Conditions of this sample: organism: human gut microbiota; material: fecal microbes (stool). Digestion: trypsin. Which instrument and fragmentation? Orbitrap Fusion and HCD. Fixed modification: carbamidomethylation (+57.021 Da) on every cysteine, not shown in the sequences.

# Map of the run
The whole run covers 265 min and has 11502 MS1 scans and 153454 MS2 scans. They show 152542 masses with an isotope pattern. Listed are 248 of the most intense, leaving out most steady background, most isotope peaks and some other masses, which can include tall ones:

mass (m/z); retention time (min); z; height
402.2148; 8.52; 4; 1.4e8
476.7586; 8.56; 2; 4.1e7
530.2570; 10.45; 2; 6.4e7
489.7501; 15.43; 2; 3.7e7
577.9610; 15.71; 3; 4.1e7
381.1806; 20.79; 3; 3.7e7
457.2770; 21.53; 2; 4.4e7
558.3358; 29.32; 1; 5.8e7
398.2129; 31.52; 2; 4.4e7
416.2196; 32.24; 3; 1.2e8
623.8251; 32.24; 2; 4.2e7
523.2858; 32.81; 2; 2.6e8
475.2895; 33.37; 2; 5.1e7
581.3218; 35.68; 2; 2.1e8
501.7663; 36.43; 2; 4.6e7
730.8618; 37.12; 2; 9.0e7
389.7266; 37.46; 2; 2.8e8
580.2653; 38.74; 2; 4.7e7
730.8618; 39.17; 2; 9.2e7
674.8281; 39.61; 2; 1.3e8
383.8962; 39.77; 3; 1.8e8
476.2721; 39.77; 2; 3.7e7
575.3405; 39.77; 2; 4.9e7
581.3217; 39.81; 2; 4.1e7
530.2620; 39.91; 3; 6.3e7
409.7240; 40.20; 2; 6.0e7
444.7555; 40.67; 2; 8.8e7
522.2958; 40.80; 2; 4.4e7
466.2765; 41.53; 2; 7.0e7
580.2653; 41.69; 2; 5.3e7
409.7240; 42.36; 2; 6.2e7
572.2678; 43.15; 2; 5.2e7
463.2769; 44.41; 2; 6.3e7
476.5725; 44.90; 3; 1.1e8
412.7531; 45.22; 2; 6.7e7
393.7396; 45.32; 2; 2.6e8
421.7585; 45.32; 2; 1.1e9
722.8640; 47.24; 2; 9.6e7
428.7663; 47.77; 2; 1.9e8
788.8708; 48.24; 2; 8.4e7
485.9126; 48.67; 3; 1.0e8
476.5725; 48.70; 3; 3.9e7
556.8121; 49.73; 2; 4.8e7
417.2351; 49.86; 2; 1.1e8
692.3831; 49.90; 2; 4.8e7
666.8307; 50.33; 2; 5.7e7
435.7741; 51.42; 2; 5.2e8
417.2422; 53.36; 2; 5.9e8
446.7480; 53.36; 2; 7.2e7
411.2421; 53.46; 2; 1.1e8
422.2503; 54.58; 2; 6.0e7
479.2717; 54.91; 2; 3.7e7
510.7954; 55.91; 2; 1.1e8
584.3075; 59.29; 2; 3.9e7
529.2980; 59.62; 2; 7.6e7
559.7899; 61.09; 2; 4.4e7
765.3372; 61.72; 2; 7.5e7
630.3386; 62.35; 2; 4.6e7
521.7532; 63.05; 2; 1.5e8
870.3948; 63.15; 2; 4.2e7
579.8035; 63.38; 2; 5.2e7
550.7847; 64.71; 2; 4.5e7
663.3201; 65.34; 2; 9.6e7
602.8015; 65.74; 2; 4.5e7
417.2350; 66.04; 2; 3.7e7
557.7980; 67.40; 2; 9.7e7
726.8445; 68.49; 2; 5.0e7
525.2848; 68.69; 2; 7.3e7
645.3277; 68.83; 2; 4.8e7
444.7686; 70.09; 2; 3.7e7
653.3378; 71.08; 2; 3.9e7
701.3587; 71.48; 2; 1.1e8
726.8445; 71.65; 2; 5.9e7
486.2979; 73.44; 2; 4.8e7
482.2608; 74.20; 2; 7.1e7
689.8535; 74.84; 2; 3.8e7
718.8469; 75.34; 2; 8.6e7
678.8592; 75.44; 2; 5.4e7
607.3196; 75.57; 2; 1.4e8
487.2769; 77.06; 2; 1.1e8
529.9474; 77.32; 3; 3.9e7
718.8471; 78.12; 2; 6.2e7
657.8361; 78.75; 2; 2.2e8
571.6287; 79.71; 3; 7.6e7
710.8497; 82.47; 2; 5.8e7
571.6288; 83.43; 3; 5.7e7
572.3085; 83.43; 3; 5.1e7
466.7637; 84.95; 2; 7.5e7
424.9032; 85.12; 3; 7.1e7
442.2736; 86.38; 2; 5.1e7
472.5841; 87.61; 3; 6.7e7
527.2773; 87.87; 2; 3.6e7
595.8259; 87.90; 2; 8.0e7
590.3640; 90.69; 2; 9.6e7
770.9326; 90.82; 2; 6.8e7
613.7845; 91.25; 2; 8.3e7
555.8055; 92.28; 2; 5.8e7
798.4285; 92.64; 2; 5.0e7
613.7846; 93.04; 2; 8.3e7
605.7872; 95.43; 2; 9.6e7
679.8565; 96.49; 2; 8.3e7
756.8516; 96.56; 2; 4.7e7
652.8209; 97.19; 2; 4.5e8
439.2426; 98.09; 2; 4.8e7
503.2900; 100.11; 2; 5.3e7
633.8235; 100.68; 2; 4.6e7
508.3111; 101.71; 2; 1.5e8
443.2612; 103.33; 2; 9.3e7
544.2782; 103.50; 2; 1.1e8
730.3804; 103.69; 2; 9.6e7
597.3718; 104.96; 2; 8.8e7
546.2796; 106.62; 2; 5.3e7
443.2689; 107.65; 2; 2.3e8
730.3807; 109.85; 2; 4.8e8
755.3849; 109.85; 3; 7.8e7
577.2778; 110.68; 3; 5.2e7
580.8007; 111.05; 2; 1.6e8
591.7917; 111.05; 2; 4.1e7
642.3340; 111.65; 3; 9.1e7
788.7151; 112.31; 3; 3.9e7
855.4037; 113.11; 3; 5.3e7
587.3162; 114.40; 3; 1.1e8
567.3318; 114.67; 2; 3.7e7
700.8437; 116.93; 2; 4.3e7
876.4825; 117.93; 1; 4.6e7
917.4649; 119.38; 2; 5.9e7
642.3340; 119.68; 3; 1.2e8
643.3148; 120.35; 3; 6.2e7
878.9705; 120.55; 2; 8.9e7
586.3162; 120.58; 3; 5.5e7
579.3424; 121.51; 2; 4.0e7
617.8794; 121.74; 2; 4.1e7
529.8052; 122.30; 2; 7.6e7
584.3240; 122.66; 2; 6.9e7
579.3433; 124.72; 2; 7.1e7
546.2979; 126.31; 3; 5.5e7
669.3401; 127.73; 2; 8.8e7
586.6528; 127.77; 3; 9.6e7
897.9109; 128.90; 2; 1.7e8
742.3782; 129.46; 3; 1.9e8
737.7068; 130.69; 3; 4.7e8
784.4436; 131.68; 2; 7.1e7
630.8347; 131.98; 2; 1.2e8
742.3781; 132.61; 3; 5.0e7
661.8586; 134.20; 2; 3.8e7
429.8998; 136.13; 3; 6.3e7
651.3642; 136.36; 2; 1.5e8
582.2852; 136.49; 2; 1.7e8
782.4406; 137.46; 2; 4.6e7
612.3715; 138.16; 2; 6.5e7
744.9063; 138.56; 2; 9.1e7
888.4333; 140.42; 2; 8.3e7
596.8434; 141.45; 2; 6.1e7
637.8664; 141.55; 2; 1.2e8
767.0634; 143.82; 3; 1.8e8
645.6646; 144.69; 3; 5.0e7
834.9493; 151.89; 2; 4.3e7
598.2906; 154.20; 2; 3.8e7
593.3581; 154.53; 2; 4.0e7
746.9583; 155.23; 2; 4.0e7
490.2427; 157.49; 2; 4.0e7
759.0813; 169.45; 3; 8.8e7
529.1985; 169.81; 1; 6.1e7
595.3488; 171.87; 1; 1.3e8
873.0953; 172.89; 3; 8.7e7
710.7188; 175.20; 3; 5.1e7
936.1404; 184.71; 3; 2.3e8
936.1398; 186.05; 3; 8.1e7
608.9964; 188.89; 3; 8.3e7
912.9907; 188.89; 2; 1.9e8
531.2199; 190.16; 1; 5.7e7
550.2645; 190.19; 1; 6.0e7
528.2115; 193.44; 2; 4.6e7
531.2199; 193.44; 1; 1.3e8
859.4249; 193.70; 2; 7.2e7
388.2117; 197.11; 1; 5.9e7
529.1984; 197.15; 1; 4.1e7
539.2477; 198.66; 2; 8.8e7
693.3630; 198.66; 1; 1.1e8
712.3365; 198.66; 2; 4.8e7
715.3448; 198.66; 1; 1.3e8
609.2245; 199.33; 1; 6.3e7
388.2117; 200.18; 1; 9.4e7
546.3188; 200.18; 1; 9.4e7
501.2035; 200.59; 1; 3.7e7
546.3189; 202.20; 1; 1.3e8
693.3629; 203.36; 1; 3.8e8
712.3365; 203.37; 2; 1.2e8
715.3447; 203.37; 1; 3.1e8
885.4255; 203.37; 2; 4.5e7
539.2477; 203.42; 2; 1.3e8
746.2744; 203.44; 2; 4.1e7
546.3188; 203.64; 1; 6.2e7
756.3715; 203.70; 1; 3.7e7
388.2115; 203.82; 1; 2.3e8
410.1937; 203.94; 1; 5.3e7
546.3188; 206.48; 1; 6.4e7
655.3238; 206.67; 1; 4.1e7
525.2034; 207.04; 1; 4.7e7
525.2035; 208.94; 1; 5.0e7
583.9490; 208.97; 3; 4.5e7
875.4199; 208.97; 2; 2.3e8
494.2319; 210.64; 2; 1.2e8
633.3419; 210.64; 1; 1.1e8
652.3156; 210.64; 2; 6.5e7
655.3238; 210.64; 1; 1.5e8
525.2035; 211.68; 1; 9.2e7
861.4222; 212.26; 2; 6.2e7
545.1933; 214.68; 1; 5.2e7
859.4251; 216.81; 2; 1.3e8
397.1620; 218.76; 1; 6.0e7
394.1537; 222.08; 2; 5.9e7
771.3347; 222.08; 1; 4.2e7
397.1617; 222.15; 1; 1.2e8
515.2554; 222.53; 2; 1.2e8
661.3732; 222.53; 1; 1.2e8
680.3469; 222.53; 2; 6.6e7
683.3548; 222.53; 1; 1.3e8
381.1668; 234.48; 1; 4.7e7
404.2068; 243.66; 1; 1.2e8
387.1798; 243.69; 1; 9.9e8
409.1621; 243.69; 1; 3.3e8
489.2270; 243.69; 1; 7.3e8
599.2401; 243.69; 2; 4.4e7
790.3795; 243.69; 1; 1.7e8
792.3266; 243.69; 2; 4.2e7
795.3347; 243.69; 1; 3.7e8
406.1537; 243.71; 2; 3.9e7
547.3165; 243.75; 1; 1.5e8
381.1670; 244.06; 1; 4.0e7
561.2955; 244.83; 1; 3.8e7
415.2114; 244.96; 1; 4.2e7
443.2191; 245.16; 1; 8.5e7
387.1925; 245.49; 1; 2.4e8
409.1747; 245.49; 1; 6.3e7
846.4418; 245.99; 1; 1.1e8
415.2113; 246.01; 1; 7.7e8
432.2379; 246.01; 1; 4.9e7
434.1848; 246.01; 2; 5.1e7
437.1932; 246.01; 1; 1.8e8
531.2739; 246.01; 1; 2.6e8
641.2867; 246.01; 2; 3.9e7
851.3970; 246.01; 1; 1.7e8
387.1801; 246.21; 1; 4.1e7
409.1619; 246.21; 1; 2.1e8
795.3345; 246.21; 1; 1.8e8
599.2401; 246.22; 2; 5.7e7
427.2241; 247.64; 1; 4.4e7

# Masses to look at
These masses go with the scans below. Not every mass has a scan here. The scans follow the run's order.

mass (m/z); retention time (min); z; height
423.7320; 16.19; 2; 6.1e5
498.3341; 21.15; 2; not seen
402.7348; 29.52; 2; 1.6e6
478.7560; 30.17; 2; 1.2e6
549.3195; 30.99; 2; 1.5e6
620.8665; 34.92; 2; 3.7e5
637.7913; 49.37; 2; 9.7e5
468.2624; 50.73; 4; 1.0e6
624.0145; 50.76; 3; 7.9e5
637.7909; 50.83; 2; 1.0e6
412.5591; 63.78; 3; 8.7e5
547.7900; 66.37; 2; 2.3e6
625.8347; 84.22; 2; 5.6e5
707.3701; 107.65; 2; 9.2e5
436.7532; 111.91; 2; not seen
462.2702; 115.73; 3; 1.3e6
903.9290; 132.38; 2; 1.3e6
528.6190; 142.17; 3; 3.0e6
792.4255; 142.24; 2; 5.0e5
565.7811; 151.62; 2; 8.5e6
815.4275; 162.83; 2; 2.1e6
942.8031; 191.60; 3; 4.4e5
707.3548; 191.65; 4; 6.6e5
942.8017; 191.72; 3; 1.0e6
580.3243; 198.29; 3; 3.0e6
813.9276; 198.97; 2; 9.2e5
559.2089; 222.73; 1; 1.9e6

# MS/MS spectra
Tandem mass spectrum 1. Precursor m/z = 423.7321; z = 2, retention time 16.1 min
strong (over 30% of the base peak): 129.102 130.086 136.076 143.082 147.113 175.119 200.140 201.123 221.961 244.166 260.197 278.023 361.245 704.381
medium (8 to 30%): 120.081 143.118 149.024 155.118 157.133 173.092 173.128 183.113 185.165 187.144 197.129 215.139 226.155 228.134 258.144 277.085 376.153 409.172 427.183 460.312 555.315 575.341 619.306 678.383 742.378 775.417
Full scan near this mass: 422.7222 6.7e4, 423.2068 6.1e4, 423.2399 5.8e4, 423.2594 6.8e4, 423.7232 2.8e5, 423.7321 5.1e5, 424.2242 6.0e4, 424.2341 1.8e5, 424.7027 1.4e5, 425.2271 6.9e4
Explained peaks:
y1 +K	147.113
y2 +L	260.197
y4 +IS	460.312
y5 +D	575.341
y6 +E	704.381
y7 +A	775.417
b2 +AA	143.082
y1-H2O	129.102
y1-NH3	130.086
Sequence: AAEDISLK - 0.99

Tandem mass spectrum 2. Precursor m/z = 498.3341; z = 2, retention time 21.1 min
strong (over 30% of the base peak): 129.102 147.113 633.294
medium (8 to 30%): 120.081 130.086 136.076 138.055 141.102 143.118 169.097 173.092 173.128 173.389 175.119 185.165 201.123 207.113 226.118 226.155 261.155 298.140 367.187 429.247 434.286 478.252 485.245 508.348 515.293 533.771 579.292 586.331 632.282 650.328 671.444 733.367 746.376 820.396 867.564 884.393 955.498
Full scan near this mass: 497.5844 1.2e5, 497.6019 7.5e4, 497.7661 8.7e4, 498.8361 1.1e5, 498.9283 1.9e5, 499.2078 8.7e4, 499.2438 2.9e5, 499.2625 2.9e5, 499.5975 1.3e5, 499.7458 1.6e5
Explained peaks:
y1 +K	147.113
y2 +N	261.155
y6	671.444
y8 +PV	867.564
y8^2	434.286
b2 +KP	226.155
y1-H2O	129.102
y1-NH3	130.086
Sequence: KPVVLVVNK - 0.99

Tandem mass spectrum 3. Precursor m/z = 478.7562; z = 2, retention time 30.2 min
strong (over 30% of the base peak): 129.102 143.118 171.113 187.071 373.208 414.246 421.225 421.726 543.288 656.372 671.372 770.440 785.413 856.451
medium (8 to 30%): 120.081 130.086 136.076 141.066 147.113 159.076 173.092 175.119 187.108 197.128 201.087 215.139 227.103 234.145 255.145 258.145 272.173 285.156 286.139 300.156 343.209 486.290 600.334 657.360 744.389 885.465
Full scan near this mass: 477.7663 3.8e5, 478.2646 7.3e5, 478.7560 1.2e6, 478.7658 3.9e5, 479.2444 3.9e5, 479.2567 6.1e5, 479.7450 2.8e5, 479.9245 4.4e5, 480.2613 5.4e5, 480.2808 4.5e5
Explained peaks:
y1 +K	147.113
y3 +PE	373.208
y4 +L	486.290
y5 +N	600.334
y6 +A	671.372
y7 +V	770.440
y8 +D	885.465
b2 +AD	187.071
b3 +V	286.139
y1-H2O	129.102
y1-NH3	130.086
a2	159.076
a3	258.145
internal VAN	285.156
Sequence: ADVANLPEK - 0.99
Probably mixed in: VAELEAAPR (2+, m/z 478.26): b2 171.113, y1 175.119, y2 272.173, b3 300.156, y3 343.209, y4 414.246, y5 543.288, y6 656.372, y7 785.413, y8 856.451

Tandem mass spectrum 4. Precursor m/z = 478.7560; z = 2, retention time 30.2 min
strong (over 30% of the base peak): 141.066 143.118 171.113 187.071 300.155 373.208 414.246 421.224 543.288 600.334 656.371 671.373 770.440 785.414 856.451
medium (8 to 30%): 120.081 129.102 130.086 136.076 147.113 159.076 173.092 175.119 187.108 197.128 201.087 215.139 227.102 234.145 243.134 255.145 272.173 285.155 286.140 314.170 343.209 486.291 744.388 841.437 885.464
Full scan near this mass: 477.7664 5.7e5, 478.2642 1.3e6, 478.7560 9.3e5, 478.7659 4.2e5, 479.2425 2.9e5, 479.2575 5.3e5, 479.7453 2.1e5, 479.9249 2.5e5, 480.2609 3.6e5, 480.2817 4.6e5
Same precursor as scan 3 and at about the same time. Recurring here: scan 3's b3, y1, y3, y4, y5, y6, y7 and y8.
Explained peaks:
y1 +K	147.113
y3 +PE	373.208
y4 +L	486.291
y5 +N	600.334
y6 +A	671.373
y7 +V	770.440
y8 +D	885.464
b2 +AD	187.071
b3 +V	286.140
y1-H2O	129.102
y1-NH3	130.086
a2	159.076
internal VAN	285.155
Sequence: ADVANLPEK - 0.99
Probably mixed in: VAELEAAPR (2+, m/z 478.26): b2 171.113, y1 175.119, y2 272.173, b3 300.155, y3 343.209, y4 414.246, y5 543.288, y6 656.371, y7 785.414, y8 856.451

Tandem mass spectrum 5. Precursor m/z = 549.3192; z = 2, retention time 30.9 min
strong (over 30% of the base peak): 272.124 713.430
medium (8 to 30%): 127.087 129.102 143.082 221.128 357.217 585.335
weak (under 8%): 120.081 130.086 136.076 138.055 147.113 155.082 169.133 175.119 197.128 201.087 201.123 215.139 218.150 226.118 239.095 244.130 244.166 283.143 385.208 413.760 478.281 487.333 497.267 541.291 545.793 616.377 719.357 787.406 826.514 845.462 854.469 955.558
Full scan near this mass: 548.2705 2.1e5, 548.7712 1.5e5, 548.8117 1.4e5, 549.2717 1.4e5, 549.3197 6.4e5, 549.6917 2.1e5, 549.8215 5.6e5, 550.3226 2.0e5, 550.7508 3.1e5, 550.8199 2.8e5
Explained peaks:
y1 +K	147.113
y4 +AIR	487.333
y5 +E	616.377
y6 +P	713.430
y6^2	357.217
y7 +I	826.514
y7^2	413.760
y8 +E	955.558
y8^2	478.281
b2 +AA	143.082
b3 +E	272.124
b4 +I	385.208
y1-H2O	129.102
y1-NH3	130.086
a3	244.130
internal AE	201.087
Sequence: AAEIPEAIRK - 0.99

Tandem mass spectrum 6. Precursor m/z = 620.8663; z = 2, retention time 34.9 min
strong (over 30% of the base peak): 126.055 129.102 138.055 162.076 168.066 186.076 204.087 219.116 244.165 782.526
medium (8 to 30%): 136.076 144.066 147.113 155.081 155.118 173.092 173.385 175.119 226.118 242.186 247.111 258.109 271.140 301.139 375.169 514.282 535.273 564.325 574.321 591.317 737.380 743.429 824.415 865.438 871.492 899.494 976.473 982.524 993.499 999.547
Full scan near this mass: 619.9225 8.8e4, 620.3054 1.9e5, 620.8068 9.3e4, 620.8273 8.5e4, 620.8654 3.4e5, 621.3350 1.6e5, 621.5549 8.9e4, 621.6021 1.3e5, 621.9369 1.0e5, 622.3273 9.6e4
Explained peaks:
y1 +K	147.113
y2 +P	244.165
y7	743.429
y8 +Q	871.492
y9 +Q	999.547
y10^2 +K	564.325
b2 +IK	242.186
y1-H2O	129.102
y9-NH3	982.524
Sequence: IKQQGLDITPK - 0.99

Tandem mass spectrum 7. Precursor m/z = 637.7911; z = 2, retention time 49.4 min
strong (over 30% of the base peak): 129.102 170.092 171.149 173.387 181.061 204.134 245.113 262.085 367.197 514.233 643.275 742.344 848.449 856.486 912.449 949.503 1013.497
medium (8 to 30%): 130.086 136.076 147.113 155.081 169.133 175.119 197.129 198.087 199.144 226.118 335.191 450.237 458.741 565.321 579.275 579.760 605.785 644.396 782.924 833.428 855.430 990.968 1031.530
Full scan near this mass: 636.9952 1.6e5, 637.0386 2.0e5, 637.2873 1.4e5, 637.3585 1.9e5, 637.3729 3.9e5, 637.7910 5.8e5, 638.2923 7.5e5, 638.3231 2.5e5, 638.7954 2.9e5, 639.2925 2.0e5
Explained peaks:
y1 +K	147.113
y2 +G	204.134
y3 +Y	367.197
y4 +M(ox)	514.233
y5 +E	643.275
y6 +V	742.344
y7 +L	855.430
y8 +G	912.449
y9 +T	1013.497
b2 +NM(ox)	262.085
y1-H2O	129.102
y1-NH3	130.086
y4-CH4SO	450.237
y5-CH4SO	579.275
y8-CH4SO	848.449
y9-CH4SO	949.503
b2-CH4SO	198.087
immonium Y	136.076
Sequence: NM(ox)TGLVEM(ox)YGK - 0.99

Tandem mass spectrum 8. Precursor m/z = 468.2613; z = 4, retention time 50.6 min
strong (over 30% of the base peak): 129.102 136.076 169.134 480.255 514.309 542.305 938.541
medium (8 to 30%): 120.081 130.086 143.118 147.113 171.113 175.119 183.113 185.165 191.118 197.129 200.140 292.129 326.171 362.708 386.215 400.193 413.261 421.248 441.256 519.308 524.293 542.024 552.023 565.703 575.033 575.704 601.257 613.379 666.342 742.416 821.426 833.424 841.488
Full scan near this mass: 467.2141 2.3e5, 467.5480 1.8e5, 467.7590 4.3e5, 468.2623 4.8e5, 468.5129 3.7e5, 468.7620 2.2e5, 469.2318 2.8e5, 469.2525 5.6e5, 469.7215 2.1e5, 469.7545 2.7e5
Explained peaks:
y1 +R	175.119
y3 +PN	386.215
y4 +K	514.309
y5 +V	613.379
y6 +E	742.416
y7 +V	841.488
y7^2	421.248
y8 +P	938.541
y9^2 +V	519.308
b5	441.256
b6 +T	542.305
b8 +YQ	833.424
y6-H2O^2	362.708
b2-NH3^2	120.081
b6-H2O	524.293
a5	413.261
internal VP-CO	169.134
internal VP	197.129
internal YQ	292.129
internal PVE	326.171
immonium Y	136.076
Sequence: RVGGATYQVPVEVKPNR - 0.99

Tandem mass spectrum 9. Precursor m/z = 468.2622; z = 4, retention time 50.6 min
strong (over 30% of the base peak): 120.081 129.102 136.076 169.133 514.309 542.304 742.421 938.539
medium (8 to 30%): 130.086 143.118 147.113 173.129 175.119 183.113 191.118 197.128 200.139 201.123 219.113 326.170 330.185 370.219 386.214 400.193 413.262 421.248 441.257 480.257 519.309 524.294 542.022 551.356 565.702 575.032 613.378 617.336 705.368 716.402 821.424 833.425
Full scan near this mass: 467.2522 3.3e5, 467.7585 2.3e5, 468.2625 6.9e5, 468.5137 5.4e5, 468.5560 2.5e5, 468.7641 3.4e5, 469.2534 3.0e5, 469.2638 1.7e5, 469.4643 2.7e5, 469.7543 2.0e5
Same precursor as scan 8 and at about the same time. The peaks in common include that scan's y1, y3, y4, y5, y6, y7^2, y8 and y9^2.
Explained peaks:
y1 +R	175.119
y3 +PN	386.214
y4 +K	514.309
y5 +V	613.378
y6 +E	742.421
y7^2 +V	421.248
y8 +P	938.539
y9^2 +V	519.309
b4	370.219
b5 +A	441.257
b6 +T	542.304
b7 +Y	705.368
b8 +Q	833.425
b2-NH3^2	120.081
b6-H2O	524.294
a5	413.262
internal VP-CO	169.133
internal VP	197.128
internal PVE	326.170
immonium Y	136.076
Sequence: RVGGATYQVPVEVKPNR - 0.99

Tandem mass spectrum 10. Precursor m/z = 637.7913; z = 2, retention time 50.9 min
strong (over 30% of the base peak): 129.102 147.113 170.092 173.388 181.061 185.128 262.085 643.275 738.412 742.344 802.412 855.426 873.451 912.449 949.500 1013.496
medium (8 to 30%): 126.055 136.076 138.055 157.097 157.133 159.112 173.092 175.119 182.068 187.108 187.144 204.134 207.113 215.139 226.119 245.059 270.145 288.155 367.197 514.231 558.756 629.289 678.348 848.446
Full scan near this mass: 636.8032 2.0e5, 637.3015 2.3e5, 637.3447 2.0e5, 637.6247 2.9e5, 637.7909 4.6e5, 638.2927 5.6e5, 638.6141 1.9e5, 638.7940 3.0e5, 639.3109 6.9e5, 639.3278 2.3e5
Same precursor as scan 7. Recurring here: scan 7's y2, y3, y4, y5, y6, y7, y8 and y9.
Explained peaks:
y1 +K	147.113
y2 +G	204.134
y3 +Y	367.197
y4 +M(ox)	514.231
y5 +E	643.275
y6 +V	742.344
y7 +L	855.426
y8 +G	912.449
y9 +T	1013.496
b2 +NM(ox)	262.085
y1-H2O	129.102
y2-NH3	187.108
y6-CH4SO	678.348
y8-CH4SO	848.446
y9-CH4SO	949.500
b2-NH3	245.059
immonium Y	136.076
Sequence: NM(ox)TGLVEM(ox)YGK - 0.99

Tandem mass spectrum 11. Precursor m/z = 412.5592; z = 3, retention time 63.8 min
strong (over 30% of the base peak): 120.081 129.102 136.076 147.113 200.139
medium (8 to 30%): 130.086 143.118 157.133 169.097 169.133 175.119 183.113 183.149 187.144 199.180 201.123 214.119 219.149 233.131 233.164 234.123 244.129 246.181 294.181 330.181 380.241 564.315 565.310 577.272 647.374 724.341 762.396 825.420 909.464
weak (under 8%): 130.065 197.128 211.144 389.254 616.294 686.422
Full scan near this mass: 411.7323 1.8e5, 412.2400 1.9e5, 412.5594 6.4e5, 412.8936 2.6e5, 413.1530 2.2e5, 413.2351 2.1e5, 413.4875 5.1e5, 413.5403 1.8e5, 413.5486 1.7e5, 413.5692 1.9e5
Explained peaks:
y1 +K	147.113
y2 +V	246.181
y6	647.374
y7 +D	762.396
y8 +F	909.464
b2 +VN	214.119
y1-H2O	129.102
y1-NH3	130.086
immonium F	120.081
Sequence: VNLFDSADKVK - 0.99

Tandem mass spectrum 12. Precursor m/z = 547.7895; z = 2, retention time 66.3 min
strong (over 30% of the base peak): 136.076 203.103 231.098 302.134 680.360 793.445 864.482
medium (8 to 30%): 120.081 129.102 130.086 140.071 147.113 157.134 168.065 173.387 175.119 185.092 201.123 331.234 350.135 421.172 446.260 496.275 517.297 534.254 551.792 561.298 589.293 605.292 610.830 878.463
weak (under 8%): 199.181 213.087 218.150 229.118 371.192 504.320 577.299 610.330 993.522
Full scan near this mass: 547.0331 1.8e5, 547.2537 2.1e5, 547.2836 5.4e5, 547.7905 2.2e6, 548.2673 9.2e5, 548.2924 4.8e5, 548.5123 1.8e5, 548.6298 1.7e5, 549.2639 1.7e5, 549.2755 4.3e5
Explained peaks:
y1 +K	147.113
y3 +AI	331.234
y4 +D	446.260
y5 +A	517.297
y6 +Y	680.360
y7 +L	793.445
y8 +A	864.482
y9 +E	993.522
b2 +TE	231.098
b3 +A	302.134
y1-H2O	129.102
y1-NH3	130.086
b2-H2O	213.087
a2	203.103
internal YAD	350.135
internal ADAI	371.192
internal YADA	421.172
immonium Y	136.076
Sequence: TEALYADAIK - 0.99

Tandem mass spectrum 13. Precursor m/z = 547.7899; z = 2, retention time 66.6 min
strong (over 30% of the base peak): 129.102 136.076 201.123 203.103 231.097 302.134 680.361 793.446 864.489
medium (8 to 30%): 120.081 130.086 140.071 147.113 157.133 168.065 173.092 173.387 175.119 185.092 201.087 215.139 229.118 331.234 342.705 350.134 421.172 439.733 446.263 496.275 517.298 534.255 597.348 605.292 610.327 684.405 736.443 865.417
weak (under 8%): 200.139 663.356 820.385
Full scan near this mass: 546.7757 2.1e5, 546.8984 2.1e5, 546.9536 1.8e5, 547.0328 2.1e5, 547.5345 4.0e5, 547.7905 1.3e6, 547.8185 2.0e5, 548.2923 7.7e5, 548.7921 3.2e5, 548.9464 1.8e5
The same precursor as scan 12 and at about the same time. Recurring here: that scan's b3, y1, y3, y4, y5, y6, y7 and y8.
Explained peaks:
y1 +K	147.113
y3 +AI	331.234
y4 +D	446.263
y5 +A	517.298
y6 +Y	680.361
y7 +L	793.446
y8 +A	864.489
b2 +TE	231.097
b3 +A	302.134
y1-H2O	129.102
y1-NH3	130.086
a2	203.103
internal EA-CO	173.092
internal EA	201.087
internal YAD	350.134
internal YADA	421.172
immonium Y	136.076
Sequence: TEALYADAIK - 0.99

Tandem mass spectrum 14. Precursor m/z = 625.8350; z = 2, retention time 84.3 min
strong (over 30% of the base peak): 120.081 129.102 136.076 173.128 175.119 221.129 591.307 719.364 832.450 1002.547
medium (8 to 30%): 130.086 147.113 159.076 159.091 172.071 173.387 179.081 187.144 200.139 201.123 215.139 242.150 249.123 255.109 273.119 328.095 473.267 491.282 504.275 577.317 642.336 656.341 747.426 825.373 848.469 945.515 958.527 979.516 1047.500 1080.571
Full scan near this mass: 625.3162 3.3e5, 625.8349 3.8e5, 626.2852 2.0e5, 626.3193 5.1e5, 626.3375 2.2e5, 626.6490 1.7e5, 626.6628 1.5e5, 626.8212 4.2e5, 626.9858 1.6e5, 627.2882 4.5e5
Explained peaks:
y1 +K	147.113
y5	577.317
y7 +GL	747.426
y8 +T	848.469
y9 +P	945.515
y9^2	473.267
y10 +G	1002.547
b2 +TF	249.123
y1-H2O	129.102
y1-NH3	130.086
b7-H2O	656.341
a2	221.129
immonium F	120.081
Sequence: TFGPTGLTTEVK - 0.99

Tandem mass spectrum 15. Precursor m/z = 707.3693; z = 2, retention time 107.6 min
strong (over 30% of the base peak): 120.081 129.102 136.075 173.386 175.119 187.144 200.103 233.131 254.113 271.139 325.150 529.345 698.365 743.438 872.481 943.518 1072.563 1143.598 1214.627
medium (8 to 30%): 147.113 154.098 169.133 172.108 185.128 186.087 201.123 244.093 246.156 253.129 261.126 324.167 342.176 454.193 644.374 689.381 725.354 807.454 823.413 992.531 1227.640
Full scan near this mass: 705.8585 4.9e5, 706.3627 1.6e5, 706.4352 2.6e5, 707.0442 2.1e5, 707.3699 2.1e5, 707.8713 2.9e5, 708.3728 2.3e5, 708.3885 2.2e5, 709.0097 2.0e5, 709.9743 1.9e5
Explained peaks:
y1 +R	175.119
y2 +A	246.156
y5 +ALV	529.345
y6 +D	644.374
y7 +V	743.438
y8 +E	872.481
y9 +A	943.518
y10 +E	1072.563
y11 +A	1143.598
y12 +A	1214.627
b2 +QA	200.103
b3 +A	271.139
b4 +A	342.176
b3-H2O	253.129
b3-NH3	254.113
b4-H2O	324.167
b4-NH3	325.150
b5-NH3	454.193
a2	172.108
parent-H2O^2	698.365
internal AL	185.128
Sequence: QAAAEAEVDALVAR - 0.99

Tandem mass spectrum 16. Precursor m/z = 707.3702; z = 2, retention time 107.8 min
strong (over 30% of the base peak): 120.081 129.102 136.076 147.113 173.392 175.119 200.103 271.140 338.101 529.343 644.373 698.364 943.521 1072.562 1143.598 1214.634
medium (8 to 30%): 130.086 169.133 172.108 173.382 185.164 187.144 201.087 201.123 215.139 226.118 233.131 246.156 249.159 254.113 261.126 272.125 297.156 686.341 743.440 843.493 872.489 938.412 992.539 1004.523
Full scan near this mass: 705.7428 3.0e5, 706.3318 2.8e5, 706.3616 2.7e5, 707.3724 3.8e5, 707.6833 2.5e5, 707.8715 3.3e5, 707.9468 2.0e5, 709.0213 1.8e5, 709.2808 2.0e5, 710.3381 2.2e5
The same precursor as scan 15 and at about the same time. Recurring here: that scan's y5, y6, y7, y8, y9, y10, y11 and y12.
Explained peaks:
y1 +R	175.119
y2 +A	246.156
y5 +ALV	529.343
y6 +D	644.373
y7 +V	743.440
y8 +E	872.489
y9 +A	943.521
y10 +E	1072.562
y11 +A	1143.598
y12 +A	1214.634
b2 +QA	200.103
b3 +A	271.140
b3-NH3	254.113
b10-H2O	938.412
a2	172.108
parent-H2O^2	698.364
internal AE	201.087
internal AAE	272.125
Sequence: QAAAEAEVDALVAR - 0.99

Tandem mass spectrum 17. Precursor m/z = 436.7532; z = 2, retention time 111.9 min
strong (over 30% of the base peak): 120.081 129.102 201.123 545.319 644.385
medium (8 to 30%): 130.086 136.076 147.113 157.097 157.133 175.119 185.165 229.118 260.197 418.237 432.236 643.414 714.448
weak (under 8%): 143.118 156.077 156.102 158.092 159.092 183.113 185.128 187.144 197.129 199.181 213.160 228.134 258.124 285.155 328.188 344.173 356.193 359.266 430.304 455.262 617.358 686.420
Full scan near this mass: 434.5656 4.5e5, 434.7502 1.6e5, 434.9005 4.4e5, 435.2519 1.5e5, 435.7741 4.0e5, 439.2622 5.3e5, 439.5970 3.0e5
Explained peaks:
y1 +R	175.119
y3 +AW	432.236
y4 +I	545.319
y5 +V	644.385
b2 +DI	229.118
b3 +V	328.188
y1-NH3	158.092
y2-NH3	344.173
a2	201.123
internal IA-CO	157.133
internal IA	185.128
internal IV-CO	185.165
internal IV	213.160
internal AW	258.124
immonium W	159.092
Sequence: DIVIAWR - 0.25; alternatively DIVLAWR - 0.25; alternatively anything else - 0.50
These differ only by I and L, which have the same mass.

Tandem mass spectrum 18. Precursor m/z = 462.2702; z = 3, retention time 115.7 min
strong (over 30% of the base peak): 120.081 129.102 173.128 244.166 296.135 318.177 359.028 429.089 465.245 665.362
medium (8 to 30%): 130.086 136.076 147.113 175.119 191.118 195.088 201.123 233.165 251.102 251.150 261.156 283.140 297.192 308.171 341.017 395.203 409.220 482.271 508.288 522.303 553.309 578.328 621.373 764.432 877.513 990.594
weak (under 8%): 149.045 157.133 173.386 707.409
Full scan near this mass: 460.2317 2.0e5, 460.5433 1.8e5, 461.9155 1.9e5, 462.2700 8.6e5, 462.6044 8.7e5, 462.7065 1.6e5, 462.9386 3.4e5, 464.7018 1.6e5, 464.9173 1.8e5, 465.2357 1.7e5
Explained peaks:
y1 +K	147.113
y2 +N	261.156
y3 +G	318.177
y4 +F	465.245
y5 +L	578.328
y6 +S	665.362
y7 +V	764.432
y8 +L	877.513
y9 +I	990.594
b2 +VT	201.123
b4 +GH	395.203
b5 +I	508.288
b6 +L	621.373
y1-H2O	129.102
y1-NH3	130.086
a2	173.128
internal GH	195.088
internal HI	251.150
internal TGH	296.135
internal GHI	308.171
internal TGHI	409.220
immonium F	120.081
Sequence: VTGHILVSLFGNK - 0.99

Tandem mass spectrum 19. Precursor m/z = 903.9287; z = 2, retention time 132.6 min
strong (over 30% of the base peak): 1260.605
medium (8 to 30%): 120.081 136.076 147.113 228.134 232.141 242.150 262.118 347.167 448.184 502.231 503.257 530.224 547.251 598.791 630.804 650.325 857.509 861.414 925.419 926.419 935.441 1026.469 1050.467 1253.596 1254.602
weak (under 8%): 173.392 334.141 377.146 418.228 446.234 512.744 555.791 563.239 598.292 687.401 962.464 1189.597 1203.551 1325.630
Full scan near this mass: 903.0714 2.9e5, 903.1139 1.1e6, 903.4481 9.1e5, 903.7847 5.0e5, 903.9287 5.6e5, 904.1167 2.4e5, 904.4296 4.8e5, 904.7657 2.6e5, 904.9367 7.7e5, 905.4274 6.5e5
Explained peaks:
y2 +GR	232.141
y3 +D	347.167
y5 +TD	563.239
y9	935.441
y10 +D	1050.467
y12 +PL	1260.605
y12^2	630.804
b3 +ADF	334.141
b4 +N	448.184
b5 +V	547.251
b5-NH3	530.224
internal FN	262.118
internal DFN	377.146
immonium F	120.081
Sequence: ADFNVPLDGTTITDDGR - 0.99

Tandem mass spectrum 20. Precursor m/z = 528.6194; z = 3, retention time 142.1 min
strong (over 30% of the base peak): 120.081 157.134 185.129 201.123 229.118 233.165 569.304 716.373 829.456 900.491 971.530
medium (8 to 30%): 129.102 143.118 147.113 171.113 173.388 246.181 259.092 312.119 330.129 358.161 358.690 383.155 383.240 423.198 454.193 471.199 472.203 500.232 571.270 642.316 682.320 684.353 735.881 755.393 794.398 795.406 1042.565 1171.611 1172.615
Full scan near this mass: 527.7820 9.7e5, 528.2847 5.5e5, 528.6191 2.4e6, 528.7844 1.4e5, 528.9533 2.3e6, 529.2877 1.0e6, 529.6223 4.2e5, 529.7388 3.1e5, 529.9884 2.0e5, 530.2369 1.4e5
Explained peaks:
y1 +K	147.113
y2 +V	246.181
y3 +H	383.240
y5 +GE	569.304
y6 +F	716.373
y6^2	358.690
y7 +L	829.456
y8 +A	900.491
y9 +A	971.530
y10 +A	1042.565
y11 +E	1171.611
y14^2 +AVE	735.881
b2 +LA	185.129
b7	684.353
b8 +A	755.393
y1-H2O	129.102
y12-NH3^2	642.316
a2	157.134
internal AV-CO	143.118
internal AV	171.113
internal VE-CO	201.123
internal VE	229.118
internal EE	259.092
internal EEA-H2O	312.119
internal EEA	330.129
internal VEE	358.161
internal GEHV	423.198
internal FGEH	471.199
immonium F	120.081
y11 M+1	1172.615
Sequence: LAVEEAAALFGEHVK - 0.99

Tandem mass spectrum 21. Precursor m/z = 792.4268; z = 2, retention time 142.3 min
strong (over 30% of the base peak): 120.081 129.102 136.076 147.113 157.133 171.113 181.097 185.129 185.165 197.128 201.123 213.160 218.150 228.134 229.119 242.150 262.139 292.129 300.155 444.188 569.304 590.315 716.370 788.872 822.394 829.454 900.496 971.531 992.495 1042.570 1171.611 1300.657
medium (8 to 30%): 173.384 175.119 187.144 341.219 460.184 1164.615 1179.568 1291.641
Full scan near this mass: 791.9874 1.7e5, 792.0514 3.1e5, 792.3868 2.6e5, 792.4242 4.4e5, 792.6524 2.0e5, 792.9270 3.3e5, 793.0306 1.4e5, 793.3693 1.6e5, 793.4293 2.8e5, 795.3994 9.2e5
Same neutral mass as scan 20, in a different charge state and at about the same time. Shared peaks include that scan's y1, y5, y6, y7, y8, y9, y10 and y11.
Explained peaks:
y1 +K	147.113
y5	569.304
y6 +F	716.370
y7 +L	829.454
y8 +A	900.496
y9 +A	971.531
y10 +A	1042.570
y11 +E	1171.611
y12 +E	1300.657
b2 +LA	185.129
y1-H2O	129.102
a2	157.133
internal AV	171.113
internal VE-CO	201.123
internal VE	229.119
internal AVE	300.155
immonium F	120.081
Sequence: LAVEEAAALFGEHVK - 0.99

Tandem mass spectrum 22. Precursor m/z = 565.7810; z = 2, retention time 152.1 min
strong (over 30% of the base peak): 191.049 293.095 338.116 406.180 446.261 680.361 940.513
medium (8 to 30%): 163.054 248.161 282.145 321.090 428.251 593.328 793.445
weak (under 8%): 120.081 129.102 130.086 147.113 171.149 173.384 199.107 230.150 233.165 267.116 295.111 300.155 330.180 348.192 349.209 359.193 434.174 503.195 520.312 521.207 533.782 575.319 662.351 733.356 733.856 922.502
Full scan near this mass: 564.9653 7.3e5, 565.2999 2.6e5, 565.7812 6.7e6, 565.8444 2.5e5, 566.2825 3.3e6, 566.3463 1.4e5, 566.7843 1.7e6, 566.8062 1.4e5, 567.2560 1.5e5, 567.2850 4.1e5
Explained peaks:
y1 +K	147.113
y2 +T	248.161
y3 +T	349.209
y4 +P	446.261
y5 +F	593.328
y6 +S	680.361
y7 +L	793.445
y8 +F	940.513
b1 +(carb)-M(ox)	191.049
b2 +F	338.116
y1-H2O	129.102
y1-NH3	130.086
y2-H2O	230.150
y4-H2O	428.251
y5-H2O	575.319
y6-H2O	662.351
y8-H2O	922.502
a1	163.054
parent-CH4SO^2	533.782
internal PT	199.107
internal PTT-H2O	282.145
internal PTT	300.155
internal FLS-H2O	330.180
internal FLS	348.192
immonium F	120.081
Sequence: (carb)-M(ox)FLSFPTTK - 0.90

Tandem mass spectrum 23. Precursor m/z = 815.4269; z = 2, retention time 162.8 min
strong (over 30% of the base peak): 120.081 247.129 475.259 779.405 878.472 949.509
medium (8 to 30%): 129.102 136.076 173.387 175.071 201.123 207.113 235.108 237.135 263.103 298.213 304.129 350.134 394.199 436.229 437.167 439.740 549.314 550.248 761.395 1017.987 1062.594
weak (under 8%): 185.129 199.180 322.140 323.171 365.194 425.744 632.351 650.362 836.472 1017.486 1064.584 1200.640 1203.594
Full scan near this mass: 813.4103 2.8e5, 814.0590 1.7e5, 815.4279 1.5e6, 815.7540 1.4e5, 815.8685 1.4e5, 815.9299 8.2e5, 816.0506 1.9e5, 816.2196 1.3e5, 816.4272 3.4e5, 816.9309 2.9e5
Explained peaks:
y2 +DI	247.129
y3 +F	394.199
b2 +VH	237.135
b3 +Q	365.194
b4 +A	436.229
b5 +L	549.314
b6 +T	650.362
b7 +E	779.405
b8 +V	878.472
b8^2	439.740
b9 +A	949.509
b9^2	475.259
b10 +I	1062.594
y5-H2O	550.248
b6-H2O	632.351
b7-H2O	761.395
internal SS	175.071
internal AL	185.129
internal IS	201.123
internal SF-CO	207.113
internal SF	235.108
internal FD	263.103
internal SSF-H2O	304.129
internal SSF	322.140
internal SFD	350.134
internal SSFD	437.167
immonium F	120.081
Sequence: VHQALTEVAISSFDI - 0.99

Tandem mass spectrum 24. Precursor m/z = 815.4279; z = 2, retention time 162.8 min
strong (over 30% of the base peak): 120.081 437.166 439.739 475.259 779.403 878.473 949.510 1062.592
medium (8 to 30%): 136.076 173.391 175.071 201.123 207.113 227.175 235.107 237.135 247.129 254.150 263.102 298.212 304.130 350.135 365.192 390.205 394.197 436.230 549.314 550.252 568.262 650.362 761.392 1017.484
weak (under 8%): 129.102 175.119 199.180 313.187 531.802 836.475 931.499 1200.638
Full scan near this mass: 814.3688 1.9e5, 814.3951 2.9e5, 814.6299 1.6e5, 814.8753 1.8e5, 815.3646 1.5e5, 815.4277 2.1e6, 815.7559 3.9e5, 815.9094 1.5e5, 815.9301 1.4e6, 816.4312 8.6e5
The same precursor as scan 23 and at about the same time. The peaks in common include that scan's b7, b8, b8^2, b9, b9^2, b10, y2 and y3.
Explained peaks:
y2 +DI	247.129
y3 +F	394.197
y5 +SS	568.262
b2 +VH	237.135
b3 +Q	365.192
b4 +A	436.230
b5 +L	549.314
b6 +T	650.362
b7 +E	779.403
b7^2	390.205
b8 +V	878.473
b8^2	439.739
b9 +A	949.510
b9^2	475.259
b10 +I	1062.592
b10^2	531.802
y5-H2O	550.252
b7-H2O	761.392
b9-H2O	931.499
internal SS	175.071
internal IS	201.123
internal SF-CO	207.113
internal SF	235.107
internal FD	263.102
internal QAL	313.187
internal SFD	350.135
internal SSFD	437.166
immonium F	120.081
Sequence: VHQALTEVAISSFDI - 0.99

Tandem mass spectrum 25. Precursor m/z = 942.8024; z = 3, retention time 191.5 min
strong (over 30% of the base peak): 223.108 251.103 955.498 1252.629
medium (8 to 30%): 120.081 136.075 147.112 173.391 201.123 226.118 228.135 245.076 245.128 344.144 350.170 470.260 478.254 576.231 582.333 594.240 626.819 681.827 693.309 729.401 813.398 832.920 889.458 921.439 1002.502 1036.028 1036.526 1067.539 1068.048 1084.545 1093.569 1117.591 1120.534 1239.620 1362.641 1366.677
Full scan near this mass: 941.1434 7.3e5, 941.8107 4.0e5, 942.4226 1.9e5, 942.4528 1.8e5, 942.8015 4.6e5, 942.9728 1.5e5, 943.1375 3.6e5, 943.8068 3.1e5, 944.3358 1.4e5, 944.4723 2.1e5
Explained peaks:
y1 +K	147.112
y5	582.333
y6 +F	729.401
y8 +PE	955.498
y8^2	478.254
y9 +E	1084.545
y11 +PA	1252.629
y11^2	626.819
y12 +N	1366.677
y15^2 +VAQ	832.920
y19^2	1067.539
b2 +SY	251.103
b3 +V	350.170
b5 +DE	594.240
b6 +V	693.309
y18-NH3^2	1002.502
b5-H2O	576.231
a2	223.108
internal QV	228.135
internal DE	245.076
internal VDE	344.144
internal VIEQ	470.260
immonium F	120.081
immonium Y	136.075
y19^2 M+1	1068.048
Sequence: SYVDEVIEQVVAQNPAEPEFHQAVK - 0.99

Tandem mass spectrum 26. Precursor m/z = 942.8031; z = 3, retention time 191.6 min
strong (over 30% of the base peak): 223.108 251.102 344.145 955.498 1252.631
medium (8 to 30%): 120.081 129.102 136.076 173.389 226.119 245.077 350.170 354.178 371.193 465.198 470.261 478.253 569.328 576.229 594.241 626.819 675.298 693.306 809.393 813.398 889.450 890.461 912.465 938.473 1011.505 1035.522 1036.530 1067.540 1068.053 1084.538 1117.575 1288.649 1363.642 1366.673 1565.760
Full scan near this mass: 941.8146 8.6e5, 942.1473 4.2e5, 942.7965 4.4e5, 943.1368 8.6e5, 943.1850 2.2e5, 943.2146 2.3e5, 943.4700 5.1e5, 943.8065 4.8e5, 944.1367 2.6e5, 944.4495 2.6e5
Same precursor as scan 25 and at about the same time. The peaks in common include scan 25's b6, y8, y8^2, y9, y11, y11^2, y12 and y19^2.
Explained peaks:
y8	955.498
y8^2	478.253
y9 +E	1084.538
y11 +PA	1252.631
y11^2	626.819
y12 +N	1366.673
y14 +AQ	1565.760
y19^2	1067.540
y23^2	1288.649
b2 +SY	251.102
b3 +V	350.170
b4 +D	465.198
b5 +E	594.241
b6 +V	693.306
y1-H2O	129.102
y8-NH3	938.473
b5-H2O	576.229
b6-H2O	675.298
a2	223.108
internal DE	245.077
internal VDE	344.145
internal IEQ	371.193
internal VIEQ	470.261
immonium F	120.081
immonium Y	136.076
Sequence: SYVDEVIEQVVAQNPAEPEFHQAVK - 0.90

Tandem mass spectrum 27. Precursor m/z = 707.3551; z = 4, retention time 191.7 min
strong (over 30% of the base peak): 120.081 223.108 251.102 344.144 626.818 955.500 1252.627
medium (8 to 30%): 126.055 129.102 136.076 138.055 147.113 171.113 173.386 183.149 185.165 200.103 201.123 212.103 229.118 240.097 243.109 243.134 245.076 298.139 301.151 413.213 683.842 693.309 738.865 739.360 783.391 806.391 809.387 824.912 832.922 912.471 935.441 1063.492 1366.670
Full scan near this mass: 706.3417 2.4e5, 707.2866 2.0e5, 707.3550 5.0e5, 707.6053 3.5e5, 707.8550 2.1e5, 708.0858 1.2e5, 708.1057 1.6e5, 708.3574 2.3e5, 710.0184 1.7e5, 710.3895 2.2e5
Same neutral mass as scan 26, at another charge and at about the same time. Shared peaks include that scan's b2, b6, y8, y11, y11^2 and y12.
Explained peaks:
y1 +K	147.113
y8	955.500
y11 +PAE	1252.627
y11^2	626.818
y12 +N	1366.670
y12^2	683.842
y14^2 +AQ	783.391
y15^2 +V	832.922
b2 +SY	251.102
b6	693.309
b7 +I	806.391
b8 +E	935.441
b9 +Q	1063.492
y1-H2O	129.102
y13-H2O^2	738.865
y13-NH3^2	739.360
a2	223.108
internal VA	171.113
internal AQ	200.103
internal EV-CO	201.123
internal NP	212.103
internal EV	229.118
internal QN	243.109
internal IE	243.134
internal DE	245.076
internal PAE	298.139
internal VDE	344.144
internal VAQN	413.213
immonium F	120.081
immonium Y	136.076
Sequence: SYVDEVIEQVVAQNPAEPEFHQAVK - 0.90

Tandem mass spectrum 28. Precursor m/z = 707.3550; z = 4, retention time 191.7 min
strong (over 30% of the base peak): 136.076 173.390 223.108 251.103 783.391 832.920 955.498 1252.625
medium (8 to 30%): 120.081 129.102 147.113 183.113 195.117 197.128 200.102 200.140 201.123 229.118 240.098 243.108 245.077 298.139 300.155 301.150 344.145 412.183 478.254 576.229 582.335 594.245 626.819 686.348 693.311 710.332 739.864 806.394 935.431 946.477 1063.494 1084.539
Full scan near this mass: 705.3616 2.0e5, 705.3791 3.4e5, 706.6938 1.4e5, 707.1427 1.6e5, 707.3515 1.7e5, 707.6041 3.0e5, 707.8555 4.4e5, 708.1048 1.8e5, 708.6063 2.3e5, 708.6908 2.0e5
The same precursor as scan 27 and at about the same time. The peaks in common include that scan's b8, b9, y1, y8, y11, y11^2, y14^2 and y15^2.
Explained peaks:
y1 +K	147.113
y5	582.335
y8 +PEF	955.498
y8^2	478.254
y9 +E	1084.539
y11 +PA	1252.625
y11^2	626.819
y14^2 +AQN	783.391
y15^2 +V	832.920
y17^2 +QV	946.477
b2 +SY	251.103
b5 +VDE	594.245
b6 +V	693.311
b7 +I	806.394
b8 +E	935.431
b9 +Q	1063.494
y1-H2O	129.102
b5-H2O	576.229
a2	223.108
internal AQ	200.102
internal EV-CO	201.123
internal EV	229.118
internal QN	243.108
internal DE	245.077
internal PAE	298.139
internal VDE	344.145
internal NPAE	412.183
immonium F	120.081
immonium Y	136.076
Sequence: SYVDEVIEQVVAQNPAEPEFHQAVK - 0.99

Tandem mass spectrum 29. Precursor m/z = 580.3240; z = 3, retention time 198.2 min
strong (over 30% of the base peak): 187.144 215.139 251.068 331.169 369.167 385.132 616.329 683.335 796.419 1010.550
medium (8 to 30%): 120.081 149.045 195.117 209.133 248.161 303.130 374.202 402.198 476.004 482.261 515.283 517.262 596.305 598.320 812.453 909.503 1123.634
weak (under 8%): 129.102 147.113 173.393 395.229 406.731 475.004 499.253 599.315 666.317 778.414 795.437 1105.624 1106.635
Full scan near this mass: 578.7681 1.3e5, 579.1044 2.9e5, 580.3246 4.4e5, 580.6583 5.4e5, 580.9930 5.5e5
Explained peaks: no assignments
Sequence: no reliable match

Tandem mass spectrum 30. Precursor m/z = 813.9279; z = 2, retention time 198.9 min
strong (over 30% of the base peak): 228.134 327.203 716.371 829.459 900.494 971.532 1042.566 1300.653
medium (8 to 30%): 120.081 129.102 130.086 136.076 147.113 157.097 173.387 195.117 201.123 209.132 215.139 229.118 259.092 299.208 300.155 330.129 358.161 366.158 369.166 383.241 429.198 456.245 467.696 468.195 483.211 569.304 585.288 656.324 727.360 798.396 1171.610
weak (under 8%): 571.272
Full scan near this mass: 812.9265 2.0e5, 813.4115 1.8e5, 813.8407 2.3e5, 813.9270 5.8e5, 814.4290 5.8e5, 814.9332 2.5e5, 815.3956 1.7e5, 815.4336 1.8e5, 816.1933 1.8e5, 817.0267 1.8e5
Relative to scan 21, this peptide measures about 43.00 Da heavier. Recurring here: scan 21's y5, y6, y7, y8, y9, y10, y11 and y12. Moved by the same mass: that scan's b2 to 228.134.
Explained peaks:
y1 +K	147.113
y3 +HV	383.241
y5 +GE	569.304
y6 +F	716.371
y7 +L	829.459
y8 +A	900.494
y9 +A	971.532
y10 +A	1042.566
y11 +E	1171.610
y12 +E	1300.653
b1 +(carb)-L	157.097
b2 +A	228.134
b3 +V	327.203
b4 +E	456.245
b5 +E	585.288
b6 +A	656.324
b7 +A	727.360
b8 +A	798.396
y1-NH3	130.086
a1	129.102
a3	299.208
internal VE-CO	201.123
internal VE	229.118
internal EE	259.092
internal AVE	300.155
internal EEA	330.129
internal VEE	358.161
internal AVEE	429.198
immonium F	120.081
Sequence: (carb)-LAVEEAAALFGEHVK - 0.90

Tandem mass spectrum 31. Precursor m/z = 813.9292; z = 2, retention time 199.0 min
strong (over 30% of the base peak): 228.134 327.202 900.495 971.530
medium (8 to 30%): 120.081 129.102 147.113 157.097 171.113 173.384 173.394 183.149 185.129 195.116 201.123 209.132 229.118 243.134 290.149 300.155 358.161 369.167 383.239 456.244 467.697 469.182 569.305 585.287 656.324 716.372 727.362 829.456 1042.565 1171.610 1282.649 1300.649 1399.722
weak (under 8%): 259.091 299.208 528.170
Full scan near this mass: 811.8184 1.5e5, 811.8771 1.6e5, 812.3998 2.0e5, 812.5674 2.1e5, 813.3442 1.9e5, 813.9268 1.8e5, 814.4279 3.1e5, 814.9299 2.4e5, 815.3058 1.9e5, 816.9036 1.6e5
Same precursor as scan 30 and at about the same time. Shared peaks include that scan's y5, y6, y7, y8, y9, y10, y11 and y12.
Explained peaks:
y1 +K	147.113
y3 +HV	383.239
y5 +GE	569.305
y6 +F	716.372
y7 +L	829.456
y8 +A	900.495
y9 +A	971.530
y10 +A	1042.565
y11 +E	1171.610
y12 +E	1300.649
y13 +V	1399.722
b1 +(carb)-L	157.097
b2 +A	228.134
b3 +V	327.202
b4 +E	456.244
b5 +E	585.287
b6 +A	656.324
b7 +A	727.362
y12-H2O	1282.649
a1	129.102
a3	299.208
internal AV	171.113
internal AL	185.129
internal VE-CO	201.123
internal VE	229.118
internal EE	259.091
internal AVE	300.155
internal VEE	358.161
immonium F	120.081
Sequence: (carb)-LAVEEAAALFGEHVK - 0.90

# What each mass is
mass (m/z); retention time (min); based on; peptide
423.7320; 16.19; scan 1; AAEDISLK
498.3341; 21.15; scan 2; KPVVLVVNK
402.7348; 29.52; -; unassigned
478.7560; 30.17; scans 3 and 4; ADVANLPEK
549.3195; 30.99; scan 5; AAEIPEAIRK
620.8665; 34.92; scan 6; IKQQGLDITPK
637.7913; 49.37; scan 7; NM(ox)TGLVEM(ox)YGK
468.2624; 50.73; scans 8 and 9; RVGGATYQVPVEVKPNR
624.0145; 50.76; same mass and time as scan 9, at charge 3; RVGGATYQVPVEVKPNR
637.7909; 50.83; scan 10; NM(ox)TGLVEM(ox)YGK
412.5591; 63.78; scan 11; VNLFDSADKVK
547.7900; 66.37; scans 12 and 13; TEALYADAIK
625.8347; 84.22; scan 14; TFGPTGLTTEVK
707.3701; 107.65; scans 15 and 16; QAAAEAEVDALVAR
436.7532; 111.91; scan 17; DIVIAWR (only a guess)
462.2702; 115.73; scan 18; VTGHILVSLFGNK
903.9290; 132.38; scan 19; ADFNVPLDGTTITDDGR
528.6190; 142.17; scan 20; LAVEEAAALFGEHVK
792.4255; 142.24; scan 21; LAVEEAAALFGEHVK
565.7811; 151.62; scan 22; (carb)-M(ox)FLSFPTTK
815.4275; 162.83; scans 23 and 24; VHQALTEVAISSFDI
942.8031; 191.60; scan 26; SYVDEVIEQVVAQNPAEPEFHQAVK
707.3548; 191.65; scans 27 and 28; SYVDEVIEQVVAQNPAEPEFHQAVK
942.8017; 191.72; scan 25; SYVDEVIEQVVAQNPAEPEFHQAVK
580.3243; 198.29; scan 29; unassigned
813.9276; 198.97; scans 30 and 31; (carb)-LAVEEAAALFGEHVK
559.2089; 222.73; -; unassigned